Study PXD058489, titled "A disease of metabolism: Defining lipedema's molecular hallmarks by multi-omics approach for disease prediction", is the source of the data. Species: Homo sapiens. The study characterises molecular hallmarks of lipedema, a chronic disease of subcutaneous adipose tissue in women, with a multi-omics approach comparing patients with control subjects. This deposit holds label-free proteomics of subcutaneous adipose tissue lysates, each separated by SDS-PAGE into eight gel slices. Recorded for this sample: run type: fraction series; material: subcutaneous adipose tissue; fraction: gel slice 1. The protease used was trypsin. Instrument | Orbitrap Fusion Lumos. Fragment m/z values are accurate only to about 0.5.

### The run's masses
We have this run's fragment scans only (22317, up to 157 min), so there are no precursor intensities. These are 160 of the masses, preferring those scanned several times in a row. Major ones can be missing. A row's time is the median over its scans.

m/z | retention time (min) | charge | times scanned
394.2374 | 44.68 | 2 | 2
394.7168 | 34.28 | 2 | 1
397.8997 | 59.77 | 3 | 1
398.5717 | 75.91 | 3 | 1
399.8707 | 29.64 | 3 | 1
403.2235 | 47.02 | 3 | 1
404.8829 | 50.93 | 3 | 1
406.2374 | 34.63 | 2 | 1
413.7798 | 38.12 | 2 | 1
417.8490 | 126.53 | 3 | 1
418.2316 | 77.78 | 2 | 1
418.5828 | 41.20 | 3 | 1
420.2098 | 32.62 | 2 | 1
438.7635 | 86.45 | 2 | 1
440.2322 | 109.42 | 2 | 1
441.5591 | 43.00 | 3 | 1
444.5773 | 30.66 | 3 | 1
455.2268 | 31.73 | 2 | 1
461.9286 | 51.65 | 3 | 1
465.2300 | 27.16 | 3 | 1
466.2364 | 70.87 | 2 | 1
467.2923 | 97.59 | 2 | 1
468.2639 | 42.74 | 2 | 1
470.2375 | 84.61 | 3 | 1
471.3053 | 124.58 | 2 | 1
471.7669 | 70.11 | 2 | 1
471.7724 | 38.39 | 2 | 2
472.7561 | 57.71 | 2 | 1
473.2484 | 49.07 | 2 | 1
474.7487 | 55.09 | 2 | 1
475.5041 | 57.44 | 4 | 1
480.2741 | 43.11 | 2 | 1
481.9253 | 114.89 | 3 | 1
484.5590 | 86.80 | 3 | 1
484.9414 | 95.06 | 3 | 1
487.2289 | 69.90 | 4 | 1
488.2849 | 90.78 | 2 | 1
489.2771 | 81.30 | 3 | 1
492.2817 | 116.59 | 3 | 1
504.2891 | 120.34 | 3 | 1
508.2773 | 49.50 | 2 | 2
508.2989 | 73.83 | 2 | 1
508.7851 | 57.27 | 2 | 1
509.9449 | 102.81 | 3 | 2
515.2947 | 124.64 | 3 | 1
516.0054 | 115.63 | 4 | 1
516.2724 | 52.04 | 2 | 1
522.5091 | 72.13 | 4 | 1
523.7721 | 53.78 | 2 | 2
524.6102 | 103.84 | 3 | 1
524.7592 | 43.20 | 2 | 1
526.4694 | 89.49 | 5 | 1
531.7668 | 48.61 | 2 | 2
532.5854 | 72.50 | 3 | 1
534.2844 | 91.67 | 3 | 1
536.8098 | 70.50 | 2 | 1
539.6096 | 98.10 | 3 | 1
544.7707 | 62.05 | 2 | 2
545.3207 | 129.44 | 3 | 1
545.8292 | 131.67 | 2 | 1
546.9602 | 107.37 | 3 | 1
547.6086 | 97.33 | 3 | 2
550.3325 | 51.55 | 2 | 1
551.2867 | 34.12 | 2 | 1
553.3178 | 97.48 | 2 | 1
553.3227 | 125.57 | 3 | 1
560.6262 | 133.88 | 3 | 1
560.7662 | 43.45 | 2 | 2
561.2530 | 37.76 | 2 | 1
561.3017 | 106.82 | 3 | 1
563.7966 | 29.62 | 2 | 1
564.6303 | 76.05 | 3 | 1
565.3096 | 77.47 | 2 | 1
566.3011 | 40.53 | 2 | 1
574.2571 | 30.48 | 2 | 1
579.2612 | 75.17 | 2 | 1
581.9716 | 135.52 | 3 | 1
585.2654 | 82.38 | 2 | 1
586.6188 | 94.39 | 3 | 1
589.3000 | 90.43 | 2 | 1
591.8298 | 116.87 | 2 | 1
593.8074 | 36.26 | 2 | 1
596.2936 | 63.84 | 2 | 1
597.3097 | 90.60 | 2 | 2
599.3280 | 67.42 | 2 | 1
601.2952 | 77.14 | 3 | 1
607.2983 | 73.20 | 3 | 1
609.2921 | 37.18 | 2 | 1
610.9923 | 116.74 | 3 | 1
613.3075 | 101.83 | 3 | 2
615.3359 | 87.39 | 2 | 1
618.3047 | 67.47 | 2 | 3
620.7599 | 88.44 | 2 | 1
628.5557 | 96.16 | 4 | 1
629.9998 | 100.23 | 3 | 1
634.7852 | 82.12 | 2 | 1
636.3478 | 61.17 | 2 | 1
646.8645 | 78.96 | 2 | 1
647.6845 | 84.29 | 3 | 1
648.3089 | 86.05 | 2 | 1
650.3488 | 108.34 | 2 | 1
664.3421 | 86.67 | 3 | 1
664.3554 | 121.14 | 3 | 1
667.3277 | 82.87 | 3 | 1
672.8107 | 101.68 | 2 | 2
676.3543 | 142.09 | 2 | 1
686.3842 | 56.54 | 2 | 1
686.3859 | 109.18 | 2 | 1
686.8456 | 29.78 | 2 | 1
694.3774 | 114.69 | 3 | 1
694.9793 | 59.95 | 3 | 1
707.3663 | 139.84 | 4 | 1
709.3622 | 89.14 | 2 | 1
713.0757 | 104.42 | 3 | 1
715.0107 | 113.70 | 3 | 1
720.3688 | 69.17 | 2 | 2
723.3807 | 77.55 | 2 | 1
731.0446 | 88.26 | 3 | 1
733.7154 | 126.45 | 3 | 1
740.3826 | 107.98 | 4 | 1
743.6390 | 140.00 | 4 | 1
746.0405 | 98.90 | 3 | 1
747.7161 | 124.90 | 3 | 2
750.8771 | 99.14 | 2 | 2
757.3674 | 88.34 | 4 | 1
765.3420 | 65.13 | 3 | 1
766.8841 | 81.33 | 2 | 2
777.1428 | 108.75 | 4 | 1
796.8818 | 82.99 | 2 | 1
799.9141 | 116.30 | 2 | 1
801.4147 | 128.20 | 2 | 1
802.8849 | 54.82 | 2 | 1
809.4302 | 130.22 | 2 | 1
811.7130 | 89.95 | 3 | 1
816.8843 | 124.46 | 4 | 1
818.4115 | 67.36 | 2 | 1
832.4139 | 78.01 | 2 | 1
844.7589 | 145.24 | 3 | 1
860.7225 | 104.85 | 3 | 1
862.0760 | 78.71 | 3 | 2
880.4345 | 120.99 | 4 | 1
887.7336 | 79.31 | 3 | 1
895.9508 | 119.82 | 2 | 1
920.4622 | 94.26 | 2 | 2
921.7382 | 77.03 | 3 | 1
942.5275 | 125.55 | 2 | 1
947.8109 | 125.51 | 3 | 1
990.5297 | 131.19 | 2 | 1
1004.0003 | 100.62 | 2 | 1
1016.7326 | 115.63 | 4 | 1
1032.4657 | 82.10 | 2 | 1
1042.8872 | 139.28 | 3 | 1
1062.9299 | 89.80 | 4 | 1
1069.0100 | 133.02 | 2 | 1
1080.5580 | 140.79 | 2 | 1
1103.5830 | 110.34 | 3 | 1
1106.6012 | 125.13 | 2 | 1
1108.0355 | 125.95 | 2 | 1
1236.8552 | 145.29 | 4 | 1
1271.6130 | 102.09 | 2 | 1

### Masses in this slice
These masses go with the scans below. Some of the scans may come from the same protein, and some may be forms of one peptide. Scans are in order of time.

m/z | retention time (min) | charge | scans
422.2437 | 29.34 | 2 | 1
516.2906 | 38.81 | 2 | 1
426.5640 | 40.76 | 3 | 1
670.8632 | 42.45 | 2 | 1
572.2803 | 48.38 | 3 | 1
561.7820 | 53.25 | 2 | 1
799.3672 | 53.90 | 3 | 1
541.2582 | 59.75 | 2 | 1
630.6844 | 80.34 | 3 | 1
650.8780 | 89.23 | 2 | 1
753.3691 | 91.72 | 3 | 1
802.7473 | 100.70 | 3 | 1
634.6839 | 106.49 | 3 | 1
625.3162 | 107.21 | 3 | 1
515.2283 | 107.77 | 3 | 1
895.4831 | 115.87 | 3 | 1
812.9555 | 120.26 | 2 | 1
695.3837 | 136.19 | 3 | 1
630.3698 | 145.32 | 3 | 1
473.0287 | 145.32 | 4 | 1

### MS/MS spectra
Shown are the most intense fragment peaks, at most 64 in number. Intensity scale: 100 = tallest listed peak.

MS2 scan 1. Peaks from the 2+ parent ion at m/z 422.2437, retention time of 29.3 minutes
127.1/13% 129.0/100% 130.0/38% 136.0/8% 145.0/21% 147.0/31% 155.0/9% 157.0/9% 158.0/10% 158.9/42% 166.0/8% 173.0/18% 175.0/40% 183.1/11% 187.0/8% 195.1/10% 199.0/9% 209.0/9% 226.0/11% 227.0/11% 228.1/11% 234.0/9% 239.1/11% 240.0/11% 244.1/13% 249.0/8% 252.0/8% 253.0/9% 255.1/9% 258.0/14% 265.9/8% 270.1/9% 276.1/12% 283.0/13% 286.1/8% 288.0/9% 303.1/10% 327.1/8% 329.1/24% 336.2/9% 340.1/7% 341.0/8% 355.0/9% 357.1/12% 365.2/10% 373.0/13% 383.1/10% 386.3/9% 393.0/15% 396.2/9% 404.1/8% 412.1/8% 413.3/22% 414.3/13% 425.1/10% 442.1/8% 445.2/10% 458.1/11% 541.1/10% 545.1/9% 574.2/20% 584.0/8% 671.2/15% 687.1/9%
Candidate: unassigned

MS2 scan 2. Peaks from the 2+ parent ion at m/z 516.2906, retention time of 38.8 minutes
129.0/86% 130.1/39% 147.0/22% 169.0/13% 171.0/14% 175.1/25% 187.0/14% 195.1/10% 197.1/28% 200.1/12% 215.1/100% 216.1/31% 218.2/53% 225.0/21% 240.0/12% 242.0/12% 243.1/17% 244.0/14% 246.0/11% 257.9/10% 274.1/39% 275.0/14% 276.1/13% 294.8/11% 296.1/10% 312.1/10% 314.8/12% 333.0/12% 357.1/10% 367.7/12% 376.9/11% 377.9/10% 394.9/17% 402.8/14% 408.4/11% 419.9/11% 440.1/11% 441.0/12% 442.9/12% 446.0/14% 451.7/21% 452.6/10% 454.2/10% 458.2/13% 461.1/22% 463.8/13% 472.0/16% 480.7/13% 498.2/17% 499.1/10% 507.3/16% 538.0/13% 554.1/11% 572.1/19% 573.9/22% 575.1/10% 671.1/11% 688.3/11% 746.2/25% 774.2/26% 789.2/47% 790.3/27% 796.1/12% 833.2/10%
Candidate: EITNLKDAK
Certainty: very strong
Alternatives: n/a
Protein: Early endosome antigen 1 (EEA1, Q15075)
Explained peaks: a2 = 215.1, y1-H2O = 129.0, y2 = 218.2, y7 = 789.2, y7 iso1 = 790.3, y1 = 147.0, y4 = 461.1, b2-H2O = 225.0, b2 = 243.1, prec-H2O 2+ = 507.3, b4 = 458.2, y2-H2O = 200.1, y3 = 333.0, b5-NH3 = 554.1, y6 = 688.3, b4-H2O = 440.1

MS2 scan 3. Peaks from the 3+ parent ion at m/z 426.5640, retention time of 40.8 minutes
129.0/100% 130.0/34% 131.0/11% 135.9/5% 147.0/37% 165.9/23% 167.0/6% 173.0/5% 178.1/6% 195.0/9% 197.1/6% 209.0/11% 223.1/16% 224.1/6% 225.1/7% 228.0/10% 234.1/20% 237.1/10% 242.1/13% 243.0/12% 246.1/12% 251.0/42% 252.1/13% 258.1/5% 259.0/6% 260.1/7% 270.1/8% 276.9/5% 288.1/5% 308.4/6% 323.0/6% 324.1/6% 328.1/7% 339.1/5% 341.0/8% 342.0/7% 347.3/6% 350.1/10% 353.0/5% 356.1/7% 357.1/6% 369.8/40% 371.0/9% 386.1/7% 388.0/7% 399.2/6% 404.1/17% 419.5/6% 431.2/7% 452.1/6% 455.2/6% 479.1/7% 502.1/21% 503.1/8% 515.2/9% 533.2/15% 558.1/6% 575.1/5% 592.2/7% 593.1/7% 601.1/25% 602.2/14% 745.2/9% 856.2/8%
Candidate: KM[Oxidation]EQLEDKIK
Certainty: strong
Alternatives: n/a
Protein: Thyroid receptor-interacting protein 11 (TRIP11, Q15643)
Explained peaks: y1-H2O = 129.0, y1 = 147.0, y8 2+ = 502.1, b4 = 533.2, y2-H2O = 242.1, b4-H2O = 515.2, y6 = 745.2, y2 = 260.1, b2-NH3 = 259.0

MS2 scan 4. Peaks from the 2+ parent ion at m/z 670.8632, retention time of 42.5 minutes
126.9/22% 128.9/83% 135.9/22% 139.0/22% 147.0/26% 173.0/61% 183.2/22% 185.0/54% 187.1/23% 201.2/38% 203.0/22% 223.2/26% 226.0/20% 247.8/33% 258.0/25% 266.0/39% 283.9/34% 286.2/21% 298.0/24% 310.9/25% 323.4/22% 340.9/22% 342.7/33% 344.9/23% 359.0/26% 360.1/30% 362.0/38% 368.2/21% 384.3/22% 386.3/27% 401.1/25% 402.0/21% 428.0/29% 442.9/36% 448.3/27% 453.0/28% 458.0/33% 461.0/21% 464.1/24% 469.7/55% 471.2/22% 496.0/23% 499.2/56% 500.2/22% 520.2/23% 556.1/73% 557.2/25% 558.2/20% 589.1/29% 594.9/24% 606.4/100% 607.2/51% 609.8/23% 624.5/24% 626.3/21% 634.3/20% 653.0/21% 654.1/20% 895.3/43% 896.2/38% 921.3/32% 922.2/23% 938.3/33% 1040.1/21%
Candidate: VTTTPK[Carbamyl]NGPGPTK
Certainty: strong
Alternatives: n/a
Protein: Fibronectin (FN1, P02751)
Explained peaks: y1-H2O = 128.9, y6 = 556.1, a2 = 173.0, y5 = 499.2, y9 2+ = 469.7, b2 = 201.2, b3-H2O = 283.9, y9 = 938.3, y2 = 247.8, b9-H2O or y9-NH3 = 921.3, y1 = 147.0, y6 iso1 = 557.2, y10 2+ = 520.2, y3 = 344.9

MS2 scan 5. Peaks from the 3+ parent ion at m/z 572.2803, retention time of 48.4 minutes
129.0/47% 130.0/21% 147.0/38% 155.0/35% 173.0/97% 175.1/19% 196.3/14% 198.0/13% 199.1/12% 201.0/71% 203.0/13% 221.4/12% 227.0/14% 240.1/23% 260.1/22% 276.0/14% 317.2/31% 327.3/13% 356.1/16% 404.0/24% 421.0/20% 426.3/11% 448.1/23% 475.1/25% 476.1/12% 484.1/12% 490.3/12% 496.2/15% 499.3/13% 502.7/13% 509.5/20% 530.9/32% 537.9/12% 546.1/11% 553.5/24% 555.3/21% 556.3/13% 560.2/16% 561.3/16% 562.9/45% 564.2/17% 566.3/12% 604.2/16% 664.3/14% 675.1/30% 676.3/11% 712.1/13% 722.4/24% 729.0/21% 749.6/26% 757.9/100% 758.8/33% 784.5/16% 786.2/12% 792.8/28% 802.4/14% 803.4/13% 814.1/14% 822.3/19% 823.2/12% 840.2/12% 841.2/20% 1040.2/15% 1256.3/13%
Candidate: AEAERPEEQAEASGLK
Certainty: very strong
Alternatives: n/a
Protein: A-kinase anchor protein 12 (AKAP12, Q02952)
Explained peaks: y14 2+ = 757.9, a2 = 173.0, b2 = 201.0, y1-H2O = 129.0, y1 = 147.0, y10 2+ = 530.9, y3 = 317.2, y5 = 475.1, y13 2+ = 722.4, y4 = 404.0, y2 = 260.1, y15 2+ = 822.3, y6 = 604.2, prec-H2O 3+ = 566.3

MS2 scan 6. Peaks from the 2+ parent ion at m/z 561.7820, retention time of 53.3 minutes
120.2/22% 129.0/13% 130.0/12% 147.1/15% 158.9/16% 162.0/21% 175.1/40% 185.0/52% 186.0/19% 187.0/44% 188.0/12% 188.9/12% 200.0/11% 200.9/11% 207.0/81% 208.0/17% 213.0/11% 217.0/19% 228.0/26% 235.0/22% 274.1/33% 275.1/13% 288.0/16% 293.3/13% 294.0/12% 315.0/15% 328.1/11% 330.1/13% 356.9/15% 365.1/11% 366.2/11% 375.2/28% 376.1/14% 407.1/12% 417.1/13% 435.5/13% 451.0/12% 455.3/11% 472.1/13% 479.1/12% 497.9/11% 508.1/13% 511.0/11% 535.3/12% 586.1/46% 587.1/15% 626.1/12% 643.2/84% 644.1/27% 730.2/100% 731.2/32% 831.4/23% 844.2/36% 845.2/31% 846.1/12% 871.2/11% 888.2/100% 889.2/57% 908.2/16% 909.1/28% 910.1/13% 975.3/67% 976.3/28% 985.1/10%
Candidate: FSGTSGPNSLR
Certainty: very strong
Alternatives: n/a
Protein: Sialoadhesin (SIGLEC1, Q9BZZ2)
Explained peaks: y7 = 730.2, y9 = 888.2, y6 = 643.2, a2 = 207.0, y10 = 975.3, y9 iso1 = 889.2, y5 = 586.1, y1 = 175.1, b3-H2O = 274.1, y7 iso1 = 731.2, y3 = 375.2, y10 iso1 = 976.3, y6 iso1 = 644.1, y8 = 831.4, b2 = 235.0, b2-H2O = 217.0, y2 = 288.0, y5 iso1 = 587.1, y4-NH3 = 472.1, a4 = 365.1, y9-NH3 = 871.2

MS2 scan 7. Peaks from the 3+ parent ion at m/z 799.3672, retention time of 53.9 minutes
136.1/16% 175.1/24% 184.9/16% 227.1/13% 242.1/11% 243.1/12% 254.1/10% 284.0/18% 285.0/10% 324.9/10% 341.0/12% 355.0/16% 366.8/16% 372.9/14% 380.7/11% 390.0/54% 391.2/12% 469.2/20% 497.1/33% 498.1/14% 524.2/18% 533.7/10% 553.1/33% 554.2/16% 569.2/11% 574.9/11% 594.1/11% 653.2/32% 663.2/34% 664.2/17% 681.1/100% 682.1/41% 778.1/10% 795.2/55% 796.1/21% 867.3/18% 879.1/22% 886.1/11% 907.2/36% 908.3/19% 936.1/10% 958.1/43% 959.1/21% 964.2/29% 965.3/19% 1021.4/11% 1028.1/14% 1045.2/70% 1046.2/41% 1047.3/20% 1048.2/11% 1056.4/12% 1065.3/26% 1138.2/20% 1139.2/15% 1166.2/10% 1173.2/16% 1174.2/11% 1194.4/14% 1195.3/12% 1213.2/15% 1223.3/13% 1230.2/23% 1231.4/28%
Candidate: RPGGEPSPEGTTGQSYNQYSQR
Certainty: very strong
Alternatives: n/a
Protein: Fibronectin (FN1, P02751)
Explained peaks: y5 or b7 = 681.1, y8 = 1045.2, y6 = 795.2, y3 = 390.0, y7 = 958.1, y8 iso1 = 1046.2, b9 = 907.2, b7-H2O or y5-H2O = 663.2, b5 = 497.1, y4 = 553.1, b10 = 964.2, b11 = 1065.3, y1 = 175.1, y6 iso1 = 796.1, y7 iso1 = 959.1, b10 iso1 = 965.3, b9 iso1 = 908.3, b11-H2O 2+ = 524.2, y9 = 1173.2, b5 iso1 = 498.1, b13 = 1223.3, y3 iso1 = 391.2, b7 2+ or y5 2+ = 341.0, y9 iso1 = 1174.2, b6 = 594.1, b8 = 778.1, b2 = 254.1, b12 = 1166.2

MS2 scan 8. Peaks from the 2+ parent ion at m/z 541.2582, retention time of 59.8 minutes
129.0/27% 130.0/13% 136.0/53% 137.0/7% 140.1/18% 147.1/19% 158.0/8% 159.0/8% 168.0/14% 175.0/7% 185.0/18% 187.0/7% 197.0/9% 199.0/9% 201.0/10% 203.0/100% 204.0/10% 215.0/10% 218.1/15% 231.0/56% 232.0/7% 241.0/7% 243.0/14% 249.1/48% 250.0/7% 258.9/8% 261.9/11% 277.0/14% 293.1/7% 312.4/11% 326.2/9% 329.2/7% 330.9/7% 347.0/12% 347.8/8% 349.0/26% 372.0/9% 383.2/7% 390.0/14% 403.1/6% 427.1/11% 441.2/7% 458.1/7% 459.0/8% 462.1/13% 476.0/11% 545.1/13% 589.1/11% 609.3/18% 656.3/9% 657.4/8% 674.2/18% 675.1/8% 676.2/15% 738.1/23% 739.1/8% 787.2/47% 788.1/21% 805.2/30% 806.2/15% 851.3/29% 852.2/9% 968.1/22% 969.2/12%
Candidate: TELEM[Oxidation]LSDK
Certainty: very strong
Alternatives: n/a
Protein: Utrophin (UTRN, P46939)
Explained peaks: a2 = 203.0, b2 = 231.0, y7 = 851.3, y1-H2O = 129.0, y3 = 349.0, y6 = 738.1, y1 = 147.1, y5 = 609.3, y4 = 462.1, y2 = 261.9, y7 iso1 = 852.2, b3-H2O = 326.2, y6 iso1 = 739.1, y3-H2O = 330.9

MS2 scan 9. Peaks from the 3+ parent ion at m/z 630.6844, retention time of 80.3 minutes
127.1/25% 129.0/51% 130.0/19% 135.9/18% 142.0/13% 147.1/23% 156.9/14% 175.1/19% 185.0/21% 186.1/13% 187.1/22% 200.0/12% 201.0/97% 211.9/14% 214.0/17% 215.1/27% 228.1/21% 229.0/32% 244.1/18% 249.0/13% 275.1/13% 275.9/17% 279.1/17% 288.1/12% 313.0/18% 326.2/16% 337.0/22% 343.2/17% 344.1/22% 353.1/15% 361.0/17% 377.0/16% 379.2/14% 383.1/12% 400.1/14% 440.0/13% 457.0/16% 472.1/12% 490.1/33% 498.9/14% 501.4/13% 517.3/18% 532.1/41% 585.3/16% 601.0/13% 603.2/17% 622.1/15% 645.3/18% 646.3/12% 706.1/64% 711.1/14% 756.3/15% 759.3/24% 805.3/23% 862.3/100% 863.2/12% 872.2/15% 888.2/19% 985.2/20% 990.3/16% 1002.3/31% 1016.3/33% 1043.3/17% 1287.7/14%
Candidate: LTM[Oxidation]QITALNENLGTVKK
Certainty: very strong
Alternatives: n/a
Protein: Early endosome antigen 1 (EEA1, Q15075)
Explained peaks: y1-H2O = 129.0, y5 = 532.1, b4 = 490.1, y9 or b9 = 1002.3, b2 = 215.1, y7 = 759.3, y1 = 147.1, b8 or y8 = 888.2, y6 = 645.3, b5 = 603.2, b16 2+ = 872.2, y12 = 1287.7, y2 = 275.1, b4-H2O = 472.1

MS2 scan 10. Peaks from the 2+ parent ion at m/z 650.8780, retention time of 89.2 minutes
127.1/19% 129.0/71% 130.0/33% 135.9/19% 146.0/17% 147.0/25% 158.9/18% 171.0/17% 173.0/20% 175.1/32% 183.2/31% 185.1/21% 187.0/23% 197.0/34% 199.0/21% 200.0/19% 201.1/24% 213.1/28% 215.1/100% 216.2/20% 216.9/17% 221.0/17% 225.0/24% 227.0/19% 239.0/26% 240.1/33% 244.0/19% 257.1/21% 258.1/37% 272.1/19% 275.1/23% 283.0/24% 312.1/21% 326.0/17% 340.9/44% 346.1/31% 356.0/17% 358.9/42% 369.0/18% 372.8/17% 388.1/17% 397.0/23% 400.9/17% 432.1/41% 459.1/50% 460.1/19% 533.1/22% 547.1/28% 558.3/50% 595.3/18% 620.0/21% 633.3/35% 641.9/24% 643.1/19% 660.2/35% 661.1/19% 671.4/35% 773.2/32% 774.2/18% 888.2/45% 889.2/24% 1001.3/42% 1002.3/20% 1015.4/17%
Candidate: KELDEQVALKK
Certainty: moderate
Alternatives: QRLETTLALQK, very weak
Protein: Coiled-coil domain-containing protein 66 (CCDC66, A2RUB6), if the peptide is right
Explained peaks (best match): y1-H2O = 129.0, y5 = 558.3, y4 = 459.1, b2 = 258.1, b2-H2O = 240.1, y1 = 147.0, prec-H2O 2+ = 641.9, y2 = 275.1, y2-H2O = 257.1, y4 iso1 = 460.1, y3 = 388.1

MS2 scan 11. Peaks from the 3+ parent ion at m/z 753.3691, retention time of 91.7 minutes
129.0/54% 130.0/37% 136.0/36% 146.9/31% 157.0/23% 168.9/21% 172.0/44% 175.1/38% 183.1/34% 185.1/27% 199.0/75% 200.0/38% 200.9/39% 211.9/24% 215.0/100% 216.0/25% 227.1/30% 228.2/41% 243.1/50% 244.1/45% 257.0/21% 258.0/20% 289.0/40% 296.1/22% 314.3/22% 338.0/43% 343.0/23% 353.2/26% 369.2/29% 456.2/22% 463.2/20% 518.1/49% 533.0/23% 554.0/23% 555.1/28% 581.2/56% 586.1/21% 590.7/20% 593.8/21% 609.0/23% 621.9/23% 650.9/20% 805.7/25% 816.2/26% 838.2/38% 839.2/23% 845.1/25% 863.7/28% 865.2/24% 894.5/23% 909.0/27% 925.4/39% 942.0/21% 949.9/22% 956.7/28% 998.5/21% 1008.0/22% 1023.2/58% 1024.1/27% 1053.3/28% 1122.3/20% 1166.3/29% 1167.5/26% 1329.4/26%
Candidate: LIDQYGTHYLQSGSLGGEYR picked at isotope +1
Certainty: strong
Alternatives: n/a
Protein: Complement component C7 (C7, P10643)
Explained peaks: a2 = 199.0, y5 = 581.2, y2 = 338.0, y9 = 925.4, y1 = 175.1, y8 = 838.2, Y immonium = 136.0, b2 = 227.1, y11 = 1166.3, y10 = 1053.3, y12 = 1329.4, y16 2+ = 894.5, y1-H2O = 157.0, y8 iso1 = 839.2, b10-H2O 2+ = 593.8, y9 2+ = 463.2

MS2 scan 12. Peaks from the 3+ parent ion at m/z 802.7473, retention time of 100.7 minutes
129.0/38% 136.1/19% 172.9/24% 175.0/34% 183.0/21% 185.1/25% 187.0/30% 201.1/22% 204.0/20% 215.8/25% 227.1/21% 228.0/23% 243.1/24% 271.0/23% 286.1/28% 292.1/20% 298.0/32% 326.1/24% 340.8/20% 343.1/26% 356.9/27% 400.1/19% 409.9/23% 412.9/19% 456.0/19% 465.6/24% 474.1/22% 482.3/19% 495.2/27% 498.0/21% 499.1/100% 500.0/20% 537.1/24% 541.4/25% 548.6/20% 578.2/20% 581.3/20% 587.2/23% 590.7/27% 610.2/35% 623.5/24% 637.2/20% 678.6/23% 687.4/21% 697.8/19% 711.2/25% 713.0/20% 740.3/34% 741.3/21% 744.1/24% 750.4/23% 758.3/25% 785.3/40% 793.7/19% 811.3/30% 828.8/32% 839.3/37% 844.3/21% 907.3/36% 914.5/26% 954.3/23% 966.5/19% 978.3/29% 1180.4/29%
Candidate: VK[Carbamyl]EESQLPGTGGPEDVLQPVQR
Certainty: weak
Alternatives: n/a
Protein: A-kinase anchor protein 12 (AKAP12, Q02952), if the peptide is right
Explained peaks: y4 = 499.1, y7 = 839.3, y5-NH3 or y11-H2O 2+ = 610.2, y1 = 175.0, y6 = 740.3, y10 = 1180.4, y10 2+ = 590.7, a2 = 243.1, b6 = 744.1, b2 = 271.0, y6 iso1 = 741.3, y4 iso1 = 500.0, b2 2+ = 136.1, b3 = 400.1

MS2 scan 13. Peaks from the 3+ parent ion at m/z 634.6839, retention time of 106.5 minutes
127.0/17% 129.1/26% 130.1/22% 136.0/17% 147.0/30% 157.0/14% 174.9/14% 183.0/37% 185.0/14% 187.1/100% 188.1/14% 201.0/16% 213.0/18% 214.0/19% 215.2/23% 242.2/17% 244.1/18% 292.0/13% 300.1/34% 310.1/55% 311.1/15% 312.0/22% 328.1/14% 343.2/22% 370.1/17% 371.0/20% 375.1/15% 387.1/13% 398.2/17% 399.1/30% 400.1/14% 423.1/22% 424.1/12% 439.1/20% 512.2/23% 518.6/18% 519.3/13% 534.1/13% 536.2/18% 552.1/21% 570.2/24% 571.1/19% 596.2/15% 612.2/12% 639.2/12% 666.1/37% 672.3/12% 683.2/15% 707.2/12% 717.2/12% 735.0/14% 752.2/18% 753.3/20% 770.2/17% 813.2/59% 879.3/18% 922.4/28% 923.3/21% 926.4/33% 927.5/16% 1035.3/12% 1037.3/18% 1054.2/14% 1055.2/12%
Candidate: SPDVINGSPISQK[Carbamyl]IIYK
Certainty: strong
Alternatives: n/a
Protein: Complement factor H (CFH, P08603)
Explained peaks: y2 = 310.1, b3 = 300.1, b4 = 399.1, y1 = 147.0, y7 = 922.4, y1-H2O = 129.1, b5 = 512.2, y3 = 423.1, y8 2+ = 518.6, y4 = 536.2, Y immonium = 136.0, b8 = 770.2, b2 = 185.0, a2 = 157.0, b11 2+ = 534.1, y5 = 707.2

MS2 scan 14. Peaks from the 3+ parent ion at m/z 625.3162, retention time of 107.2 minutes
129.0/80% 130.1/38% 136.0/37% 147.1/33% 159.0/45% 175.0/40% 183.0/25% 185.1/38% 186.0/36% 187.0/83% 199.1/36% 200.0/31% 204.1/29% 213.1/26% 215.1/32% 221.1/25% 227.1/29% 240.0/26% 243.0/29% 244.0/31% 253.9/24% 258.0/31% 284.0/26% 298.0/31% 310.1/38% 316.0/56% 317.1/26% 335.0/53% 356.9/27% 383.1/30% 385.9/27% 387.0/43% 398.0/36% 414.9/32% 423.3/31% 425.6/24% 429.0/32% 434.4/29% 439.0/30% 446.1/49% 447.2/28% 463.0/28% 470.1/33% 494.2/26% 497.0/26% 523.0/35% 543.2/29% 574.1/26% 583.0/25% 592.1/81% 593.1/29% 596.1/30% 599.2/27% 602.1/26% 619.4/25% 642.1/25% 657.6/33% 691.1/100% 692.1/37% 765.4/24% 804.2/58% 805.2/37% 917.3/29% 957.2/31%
Candidate: ADELNQTGQILVEQMGK
Certainty: very strong
Alternatives: n/a
Protein: Utrophin (UTRN, P46939)
Explained peaks: y6 = 691.1, b2 = 187.0, y5 = 592.1, y1-H2O = 129.0, y7 = 804.2, b3 = 316.0, y3 = 335.0, a2 = 159.0, y6 iso1 = 692.1, y7 iso1 = 805.2, y1 = 147.1, b4 = 429.0, b8 2+ = 414.9, b9 = 957.2, y5 iso1 = 593.1, b5 = 543.2, y2 = 204.1, y8 = 917.3, y4 = 463.0, y5-H2O = 574.1, y11 2+ = 602.1, prec-H2O 3+ = 619.4, b12 2+ = 642.1

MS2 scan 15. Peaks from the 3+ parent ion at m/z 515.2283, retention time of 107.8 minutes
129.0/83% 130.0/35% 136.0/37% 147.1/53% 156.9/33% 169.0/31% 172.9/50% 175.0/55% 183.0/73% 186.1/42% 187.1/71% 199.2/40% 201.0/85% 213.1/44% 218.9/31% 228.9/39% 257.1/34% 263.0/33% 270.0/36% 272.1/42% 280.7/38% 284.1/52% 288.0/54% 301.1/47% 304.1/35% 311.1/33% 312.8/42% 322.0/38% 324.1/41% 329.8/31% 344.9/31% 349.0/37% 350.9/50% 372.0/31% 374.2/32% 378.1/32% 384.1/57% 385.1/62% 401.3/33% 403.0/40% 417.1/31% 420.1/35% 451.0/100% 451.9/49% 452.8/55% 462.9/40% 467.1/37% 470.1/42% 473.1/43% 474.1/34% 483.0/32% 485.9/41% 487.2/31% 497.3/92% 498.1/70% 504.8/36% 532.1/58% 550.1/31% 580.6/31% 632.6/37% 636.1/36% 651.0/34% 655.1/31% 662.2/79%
Candidate: WSDM[Oxidation]SGDSSATQKK
Certainty: strong
Alternatives: n/a
Protein: Nesprin-1 (SYNE1, Q8NF91)
Explained peaks: y1 = 147.1, y10 2+ = 504.8, y12 2+ = 636.1

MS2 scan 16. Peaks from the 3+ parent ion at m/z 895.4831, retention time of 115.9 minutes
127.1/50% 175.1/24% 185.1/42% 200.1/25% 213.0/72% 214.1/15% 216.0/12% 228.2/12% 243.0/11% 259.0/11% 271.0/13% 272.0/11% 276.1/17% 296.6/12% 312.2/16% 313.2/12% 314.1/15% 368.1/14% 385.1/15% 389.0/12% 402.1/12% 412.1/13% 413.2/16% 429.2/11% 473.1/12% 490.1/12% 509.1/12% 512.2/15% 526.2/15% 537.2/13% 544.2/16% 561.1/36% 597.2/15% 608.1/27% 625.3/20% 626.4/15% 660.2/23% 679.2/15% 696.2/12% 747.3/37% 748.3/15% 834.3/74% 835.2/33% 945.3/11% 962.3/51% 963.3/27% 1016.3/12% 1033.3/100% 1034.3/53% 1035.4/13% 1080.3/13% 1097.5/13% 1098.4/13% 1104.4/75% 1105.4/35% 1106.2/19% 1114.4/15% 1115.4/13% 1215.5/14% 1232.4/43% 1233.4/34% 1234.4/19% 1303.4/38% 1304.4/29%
Candidate: [Acetyl]-AVISLLFLAVM[Oxidation]YVVHHPLM[Oxidation]VSDR
Certainty: weak
Alternatives: HKASAAPGKNASGEDEVLLGARPRPR, very weak
Protein: Inositol 1,4,5-trisphosphate receptor-interacting protein-like 1 (ITPRIPL1, Q6GPH6), if the peptide is right
Explained peaks (best match): b2 = 213.0, a2 = 185.1, y1 = 175.1, y5 2+ = 312.2, b4 = 413.2, b5 = 526.2, y18 2+ = 1080.3

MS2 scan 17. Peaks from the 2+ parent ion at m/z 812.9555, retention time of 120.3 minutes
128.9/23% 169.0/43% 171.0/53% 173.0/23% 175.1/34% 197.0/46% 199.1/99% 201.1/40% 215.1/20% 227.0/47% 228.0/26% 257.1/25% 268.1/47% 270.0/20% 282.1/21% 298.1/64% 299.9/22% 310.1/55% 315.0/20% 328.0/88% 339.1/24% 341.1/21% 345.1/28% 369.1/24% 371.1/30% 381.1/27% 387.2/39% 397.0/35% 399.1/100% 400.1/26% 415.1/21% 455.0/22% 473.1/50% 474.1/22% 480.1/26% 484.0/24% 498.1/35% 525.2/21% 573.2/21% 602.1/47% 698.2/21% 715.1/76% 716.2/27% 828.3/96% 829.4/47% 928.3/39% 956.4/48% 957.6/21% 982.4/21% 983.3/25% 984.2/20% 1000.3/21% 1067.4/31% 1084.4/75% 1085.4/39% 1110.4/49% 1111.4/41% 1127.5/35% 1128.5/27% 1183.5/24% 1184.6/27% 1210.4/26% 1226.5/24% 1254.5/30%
Candidate: unknown

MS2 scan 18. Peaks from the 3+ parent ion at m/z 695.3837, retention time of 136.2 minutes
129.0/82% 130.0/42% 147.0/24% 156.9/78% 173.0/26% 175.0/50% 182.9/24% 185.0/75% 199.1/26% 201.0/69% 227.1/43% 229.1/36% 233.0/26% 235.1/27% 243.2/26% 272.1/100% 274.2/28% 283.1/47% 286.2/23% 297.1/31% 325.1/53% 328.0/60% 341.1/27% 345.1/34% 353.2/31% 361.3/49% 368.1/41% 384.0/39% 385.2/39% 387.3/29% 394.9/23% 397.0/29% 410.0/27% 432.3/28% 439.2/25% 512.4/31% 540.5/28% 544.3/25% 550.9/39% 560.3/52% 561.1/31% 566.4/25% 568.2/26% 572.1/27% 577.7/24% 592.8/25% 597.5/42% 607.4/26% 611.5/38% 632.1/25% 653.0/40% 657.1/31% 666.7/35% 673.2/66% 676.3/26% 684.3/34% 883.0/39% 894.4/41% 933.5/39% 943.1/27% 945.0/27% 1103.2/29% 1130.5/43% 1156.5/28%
Candidate: GVDLVLNSLAEEK[Carbamyl]LQASVR
Certainty: moderate
Alternatives: n/a
Protein: Fatty acid synthase (FASN, P49327), if the peptide is right
Explained peaks: b3 = 272.1, a2 = 129.0, b2 or y1-H2O = 156.9, y6 = 673.2, y5 = 560.3, y1 = 175.0, y3 = 361.3, b6 = 597.5, b4 = 385.2, y2 = 274.2, y4 = 432.3

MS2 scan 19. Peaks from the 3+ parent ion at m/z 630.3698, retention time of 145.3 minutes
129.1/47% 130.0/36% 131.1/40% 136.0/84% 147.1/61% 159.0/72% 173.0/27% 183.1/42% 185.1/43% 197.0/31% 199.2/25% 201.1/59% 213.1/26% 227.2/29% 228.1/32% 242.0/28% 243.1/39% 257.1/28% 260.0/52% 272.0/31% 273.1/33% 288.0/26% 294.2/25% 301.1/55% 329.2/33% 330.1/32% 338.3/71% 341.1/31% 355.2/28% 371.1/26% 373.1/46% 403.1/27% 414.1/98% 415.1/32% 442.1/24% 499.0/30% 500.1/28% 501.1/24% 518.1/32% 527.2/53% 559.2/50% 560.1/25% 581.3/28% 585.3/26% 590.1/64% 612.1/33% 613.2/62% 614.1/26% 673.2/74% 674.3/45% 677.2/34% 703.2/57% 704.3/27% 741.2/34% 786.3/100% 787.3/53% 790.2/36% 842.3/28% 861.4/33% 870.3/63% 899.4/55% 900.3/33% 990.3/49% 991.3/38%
Candidate: KKFDAISAELLNWILK
Certainty: very strong
Alternatives: n/a
Protein: Utrophin (UTRN, P46939)
Explained peaks: y6 = 786.3, y5 = 673.2, W immonium = 159.0, b5 = 590.1, y1 = 147.1, b6 = 703.2, y7 = 899.4, y6 iso1 = 787.3, y2 = 260.0, y4 = 559.2, b9 = 990.3, b2 2+ = 129.1, y3 = 373.1, b9 iso1 = 991.3, b7 = 790.2, y7 iso1 = 900.3, b8 = 861.4, y2-H2O = 242.0, y3-H2O = 355.2, b2 = 257.1, b6 iso1 = 704.3, b8 3+ = 288.0

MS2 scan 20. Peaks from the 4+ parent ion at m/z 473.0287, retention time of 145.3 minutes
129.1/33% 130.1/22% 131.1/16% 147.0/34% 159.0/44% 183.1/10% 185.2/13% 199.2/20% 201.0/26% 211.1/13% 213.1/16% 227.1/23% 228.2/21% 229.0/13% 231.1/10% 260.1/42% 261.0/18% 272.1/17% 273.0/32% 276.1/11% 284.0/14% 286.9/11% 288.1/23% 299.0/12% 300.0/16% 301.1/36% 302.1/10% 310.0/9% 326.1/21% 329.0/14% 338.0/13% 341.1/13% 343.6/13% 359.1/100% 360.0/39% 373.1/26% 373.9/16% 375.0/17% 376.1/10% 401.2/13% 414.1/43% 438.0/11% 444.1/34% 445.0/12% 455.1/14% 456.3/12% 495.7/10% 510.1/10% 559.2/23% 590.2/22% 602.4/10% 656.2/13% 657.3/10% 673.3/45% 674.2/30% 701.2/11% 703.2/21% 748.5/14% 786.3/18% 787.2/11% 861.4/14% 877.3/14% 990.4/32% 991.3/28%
Same neutral mass as scan 19, in a different charge state and at about the same time. The peaks in common include that scan's b8, b9, y1, y2, y3, y4, y5 and y6.
Candidate: KKFDAISAELLNWILK
Certainty: very strong
Alternatives: n/a
Protein: Utrophin (UTRN, P46939)
Explained peaks: y5 = 673.3, W immonium = 159.0, y2 = 260.1, b12 3+ = 444.1, y1 = 147.0, b2 2+ = 129.1, b9 = 990.4, y3 = 373.1, y4 = 559.2, b5 = 590.2, b6 = 703.2, y6 = 786.3, b8 = 861.4, y6 iso1 = 787.2, b9 2+ = 495.7

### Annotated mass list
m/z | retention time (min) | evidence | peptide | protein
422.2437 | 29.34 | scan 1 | no label | -
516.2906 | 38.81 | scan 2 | EITNLKDAK | EEA1
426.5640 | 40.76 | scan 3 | KM[Oxidation]EQLEDKIK | TRIP11
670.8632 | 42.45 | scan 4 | VTTTPK[Carbamyl]NGPGPTK | FN1
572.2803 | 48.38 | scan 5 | AEAERPEEQAEASGLK | AKAP12
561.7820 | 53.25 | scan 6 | FSGTSGPNSLR | SIGLEC1
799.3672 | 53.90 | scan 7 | RPGGEPSPEGTTGQSYNQYSQR | FN1
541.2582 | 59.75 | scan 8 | TELEM[Oxidation]LSDK | UTRN
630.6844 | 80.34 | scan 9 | LTM[Oxidation]QITALNENLGTVKK | EEA1
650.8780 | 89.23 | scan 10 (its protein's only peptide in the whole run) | KELDEQVALKK (uncertain) | CCDC66, if the peptide is right (rests on one peptide)
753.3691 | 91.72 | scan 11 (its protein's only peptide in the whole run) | LIDQYGTHYLQSGSLGGEYR picked at isotope +1 | C7 (rests on one peptide)
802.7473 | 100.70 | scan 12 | VK[Carbamyl]EESQLPGTGGPEDVLQPVQR (only a guess) | AKAP12, if the peptide is right
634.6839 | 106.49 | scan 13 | SPDVINGSPISQK[Carbamyl]IIYK | CFH
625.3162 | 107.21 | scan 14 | ADELNQTGQILVEQMGK | UTRN
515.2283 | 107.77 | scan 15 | WSDM[Oxidation]SGDSSATQKK | SYNE1
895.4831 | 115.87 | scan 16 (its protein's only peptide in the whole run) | [Acetyl]-AVISLLFLAVM[Oxidation]YVVHHPLM[Oxidation]VSDR (only a guess) | ITPRIPL1, if the peptide is right (rests on one peptide)
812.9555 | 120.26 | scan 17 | no label | -
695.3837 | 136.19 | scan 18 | GVDLVLNSLAEEK[Carbamyl]LQASVR (uncertain) | FASN, if the peptide is right
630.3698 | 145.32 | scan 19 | KKFDAISAELLNWILK | UTRN
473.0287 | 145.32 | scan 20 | KKFDAISAELLNWILK | UTRN

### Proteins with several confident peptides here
- Scans 2 and 9: 2 peptides of Early endosome antigen 1 (EEA1, Q15075). These scans cover residues 1157-1165 and 1239-1255 of its 1411 residues.
- Scans 4 and 7: 2 peptides of Fibronectin (FN1, P02751). These scans cover residues 1665-1677 and 2426-2447 of its 2477 residues.
- Scans 8, 14, 19 and 20: 3 peptides of Utrophin (UTRN, P46939). These scans cover residues 690-705, 745-761 and 2142-2150 of its 3433 residues.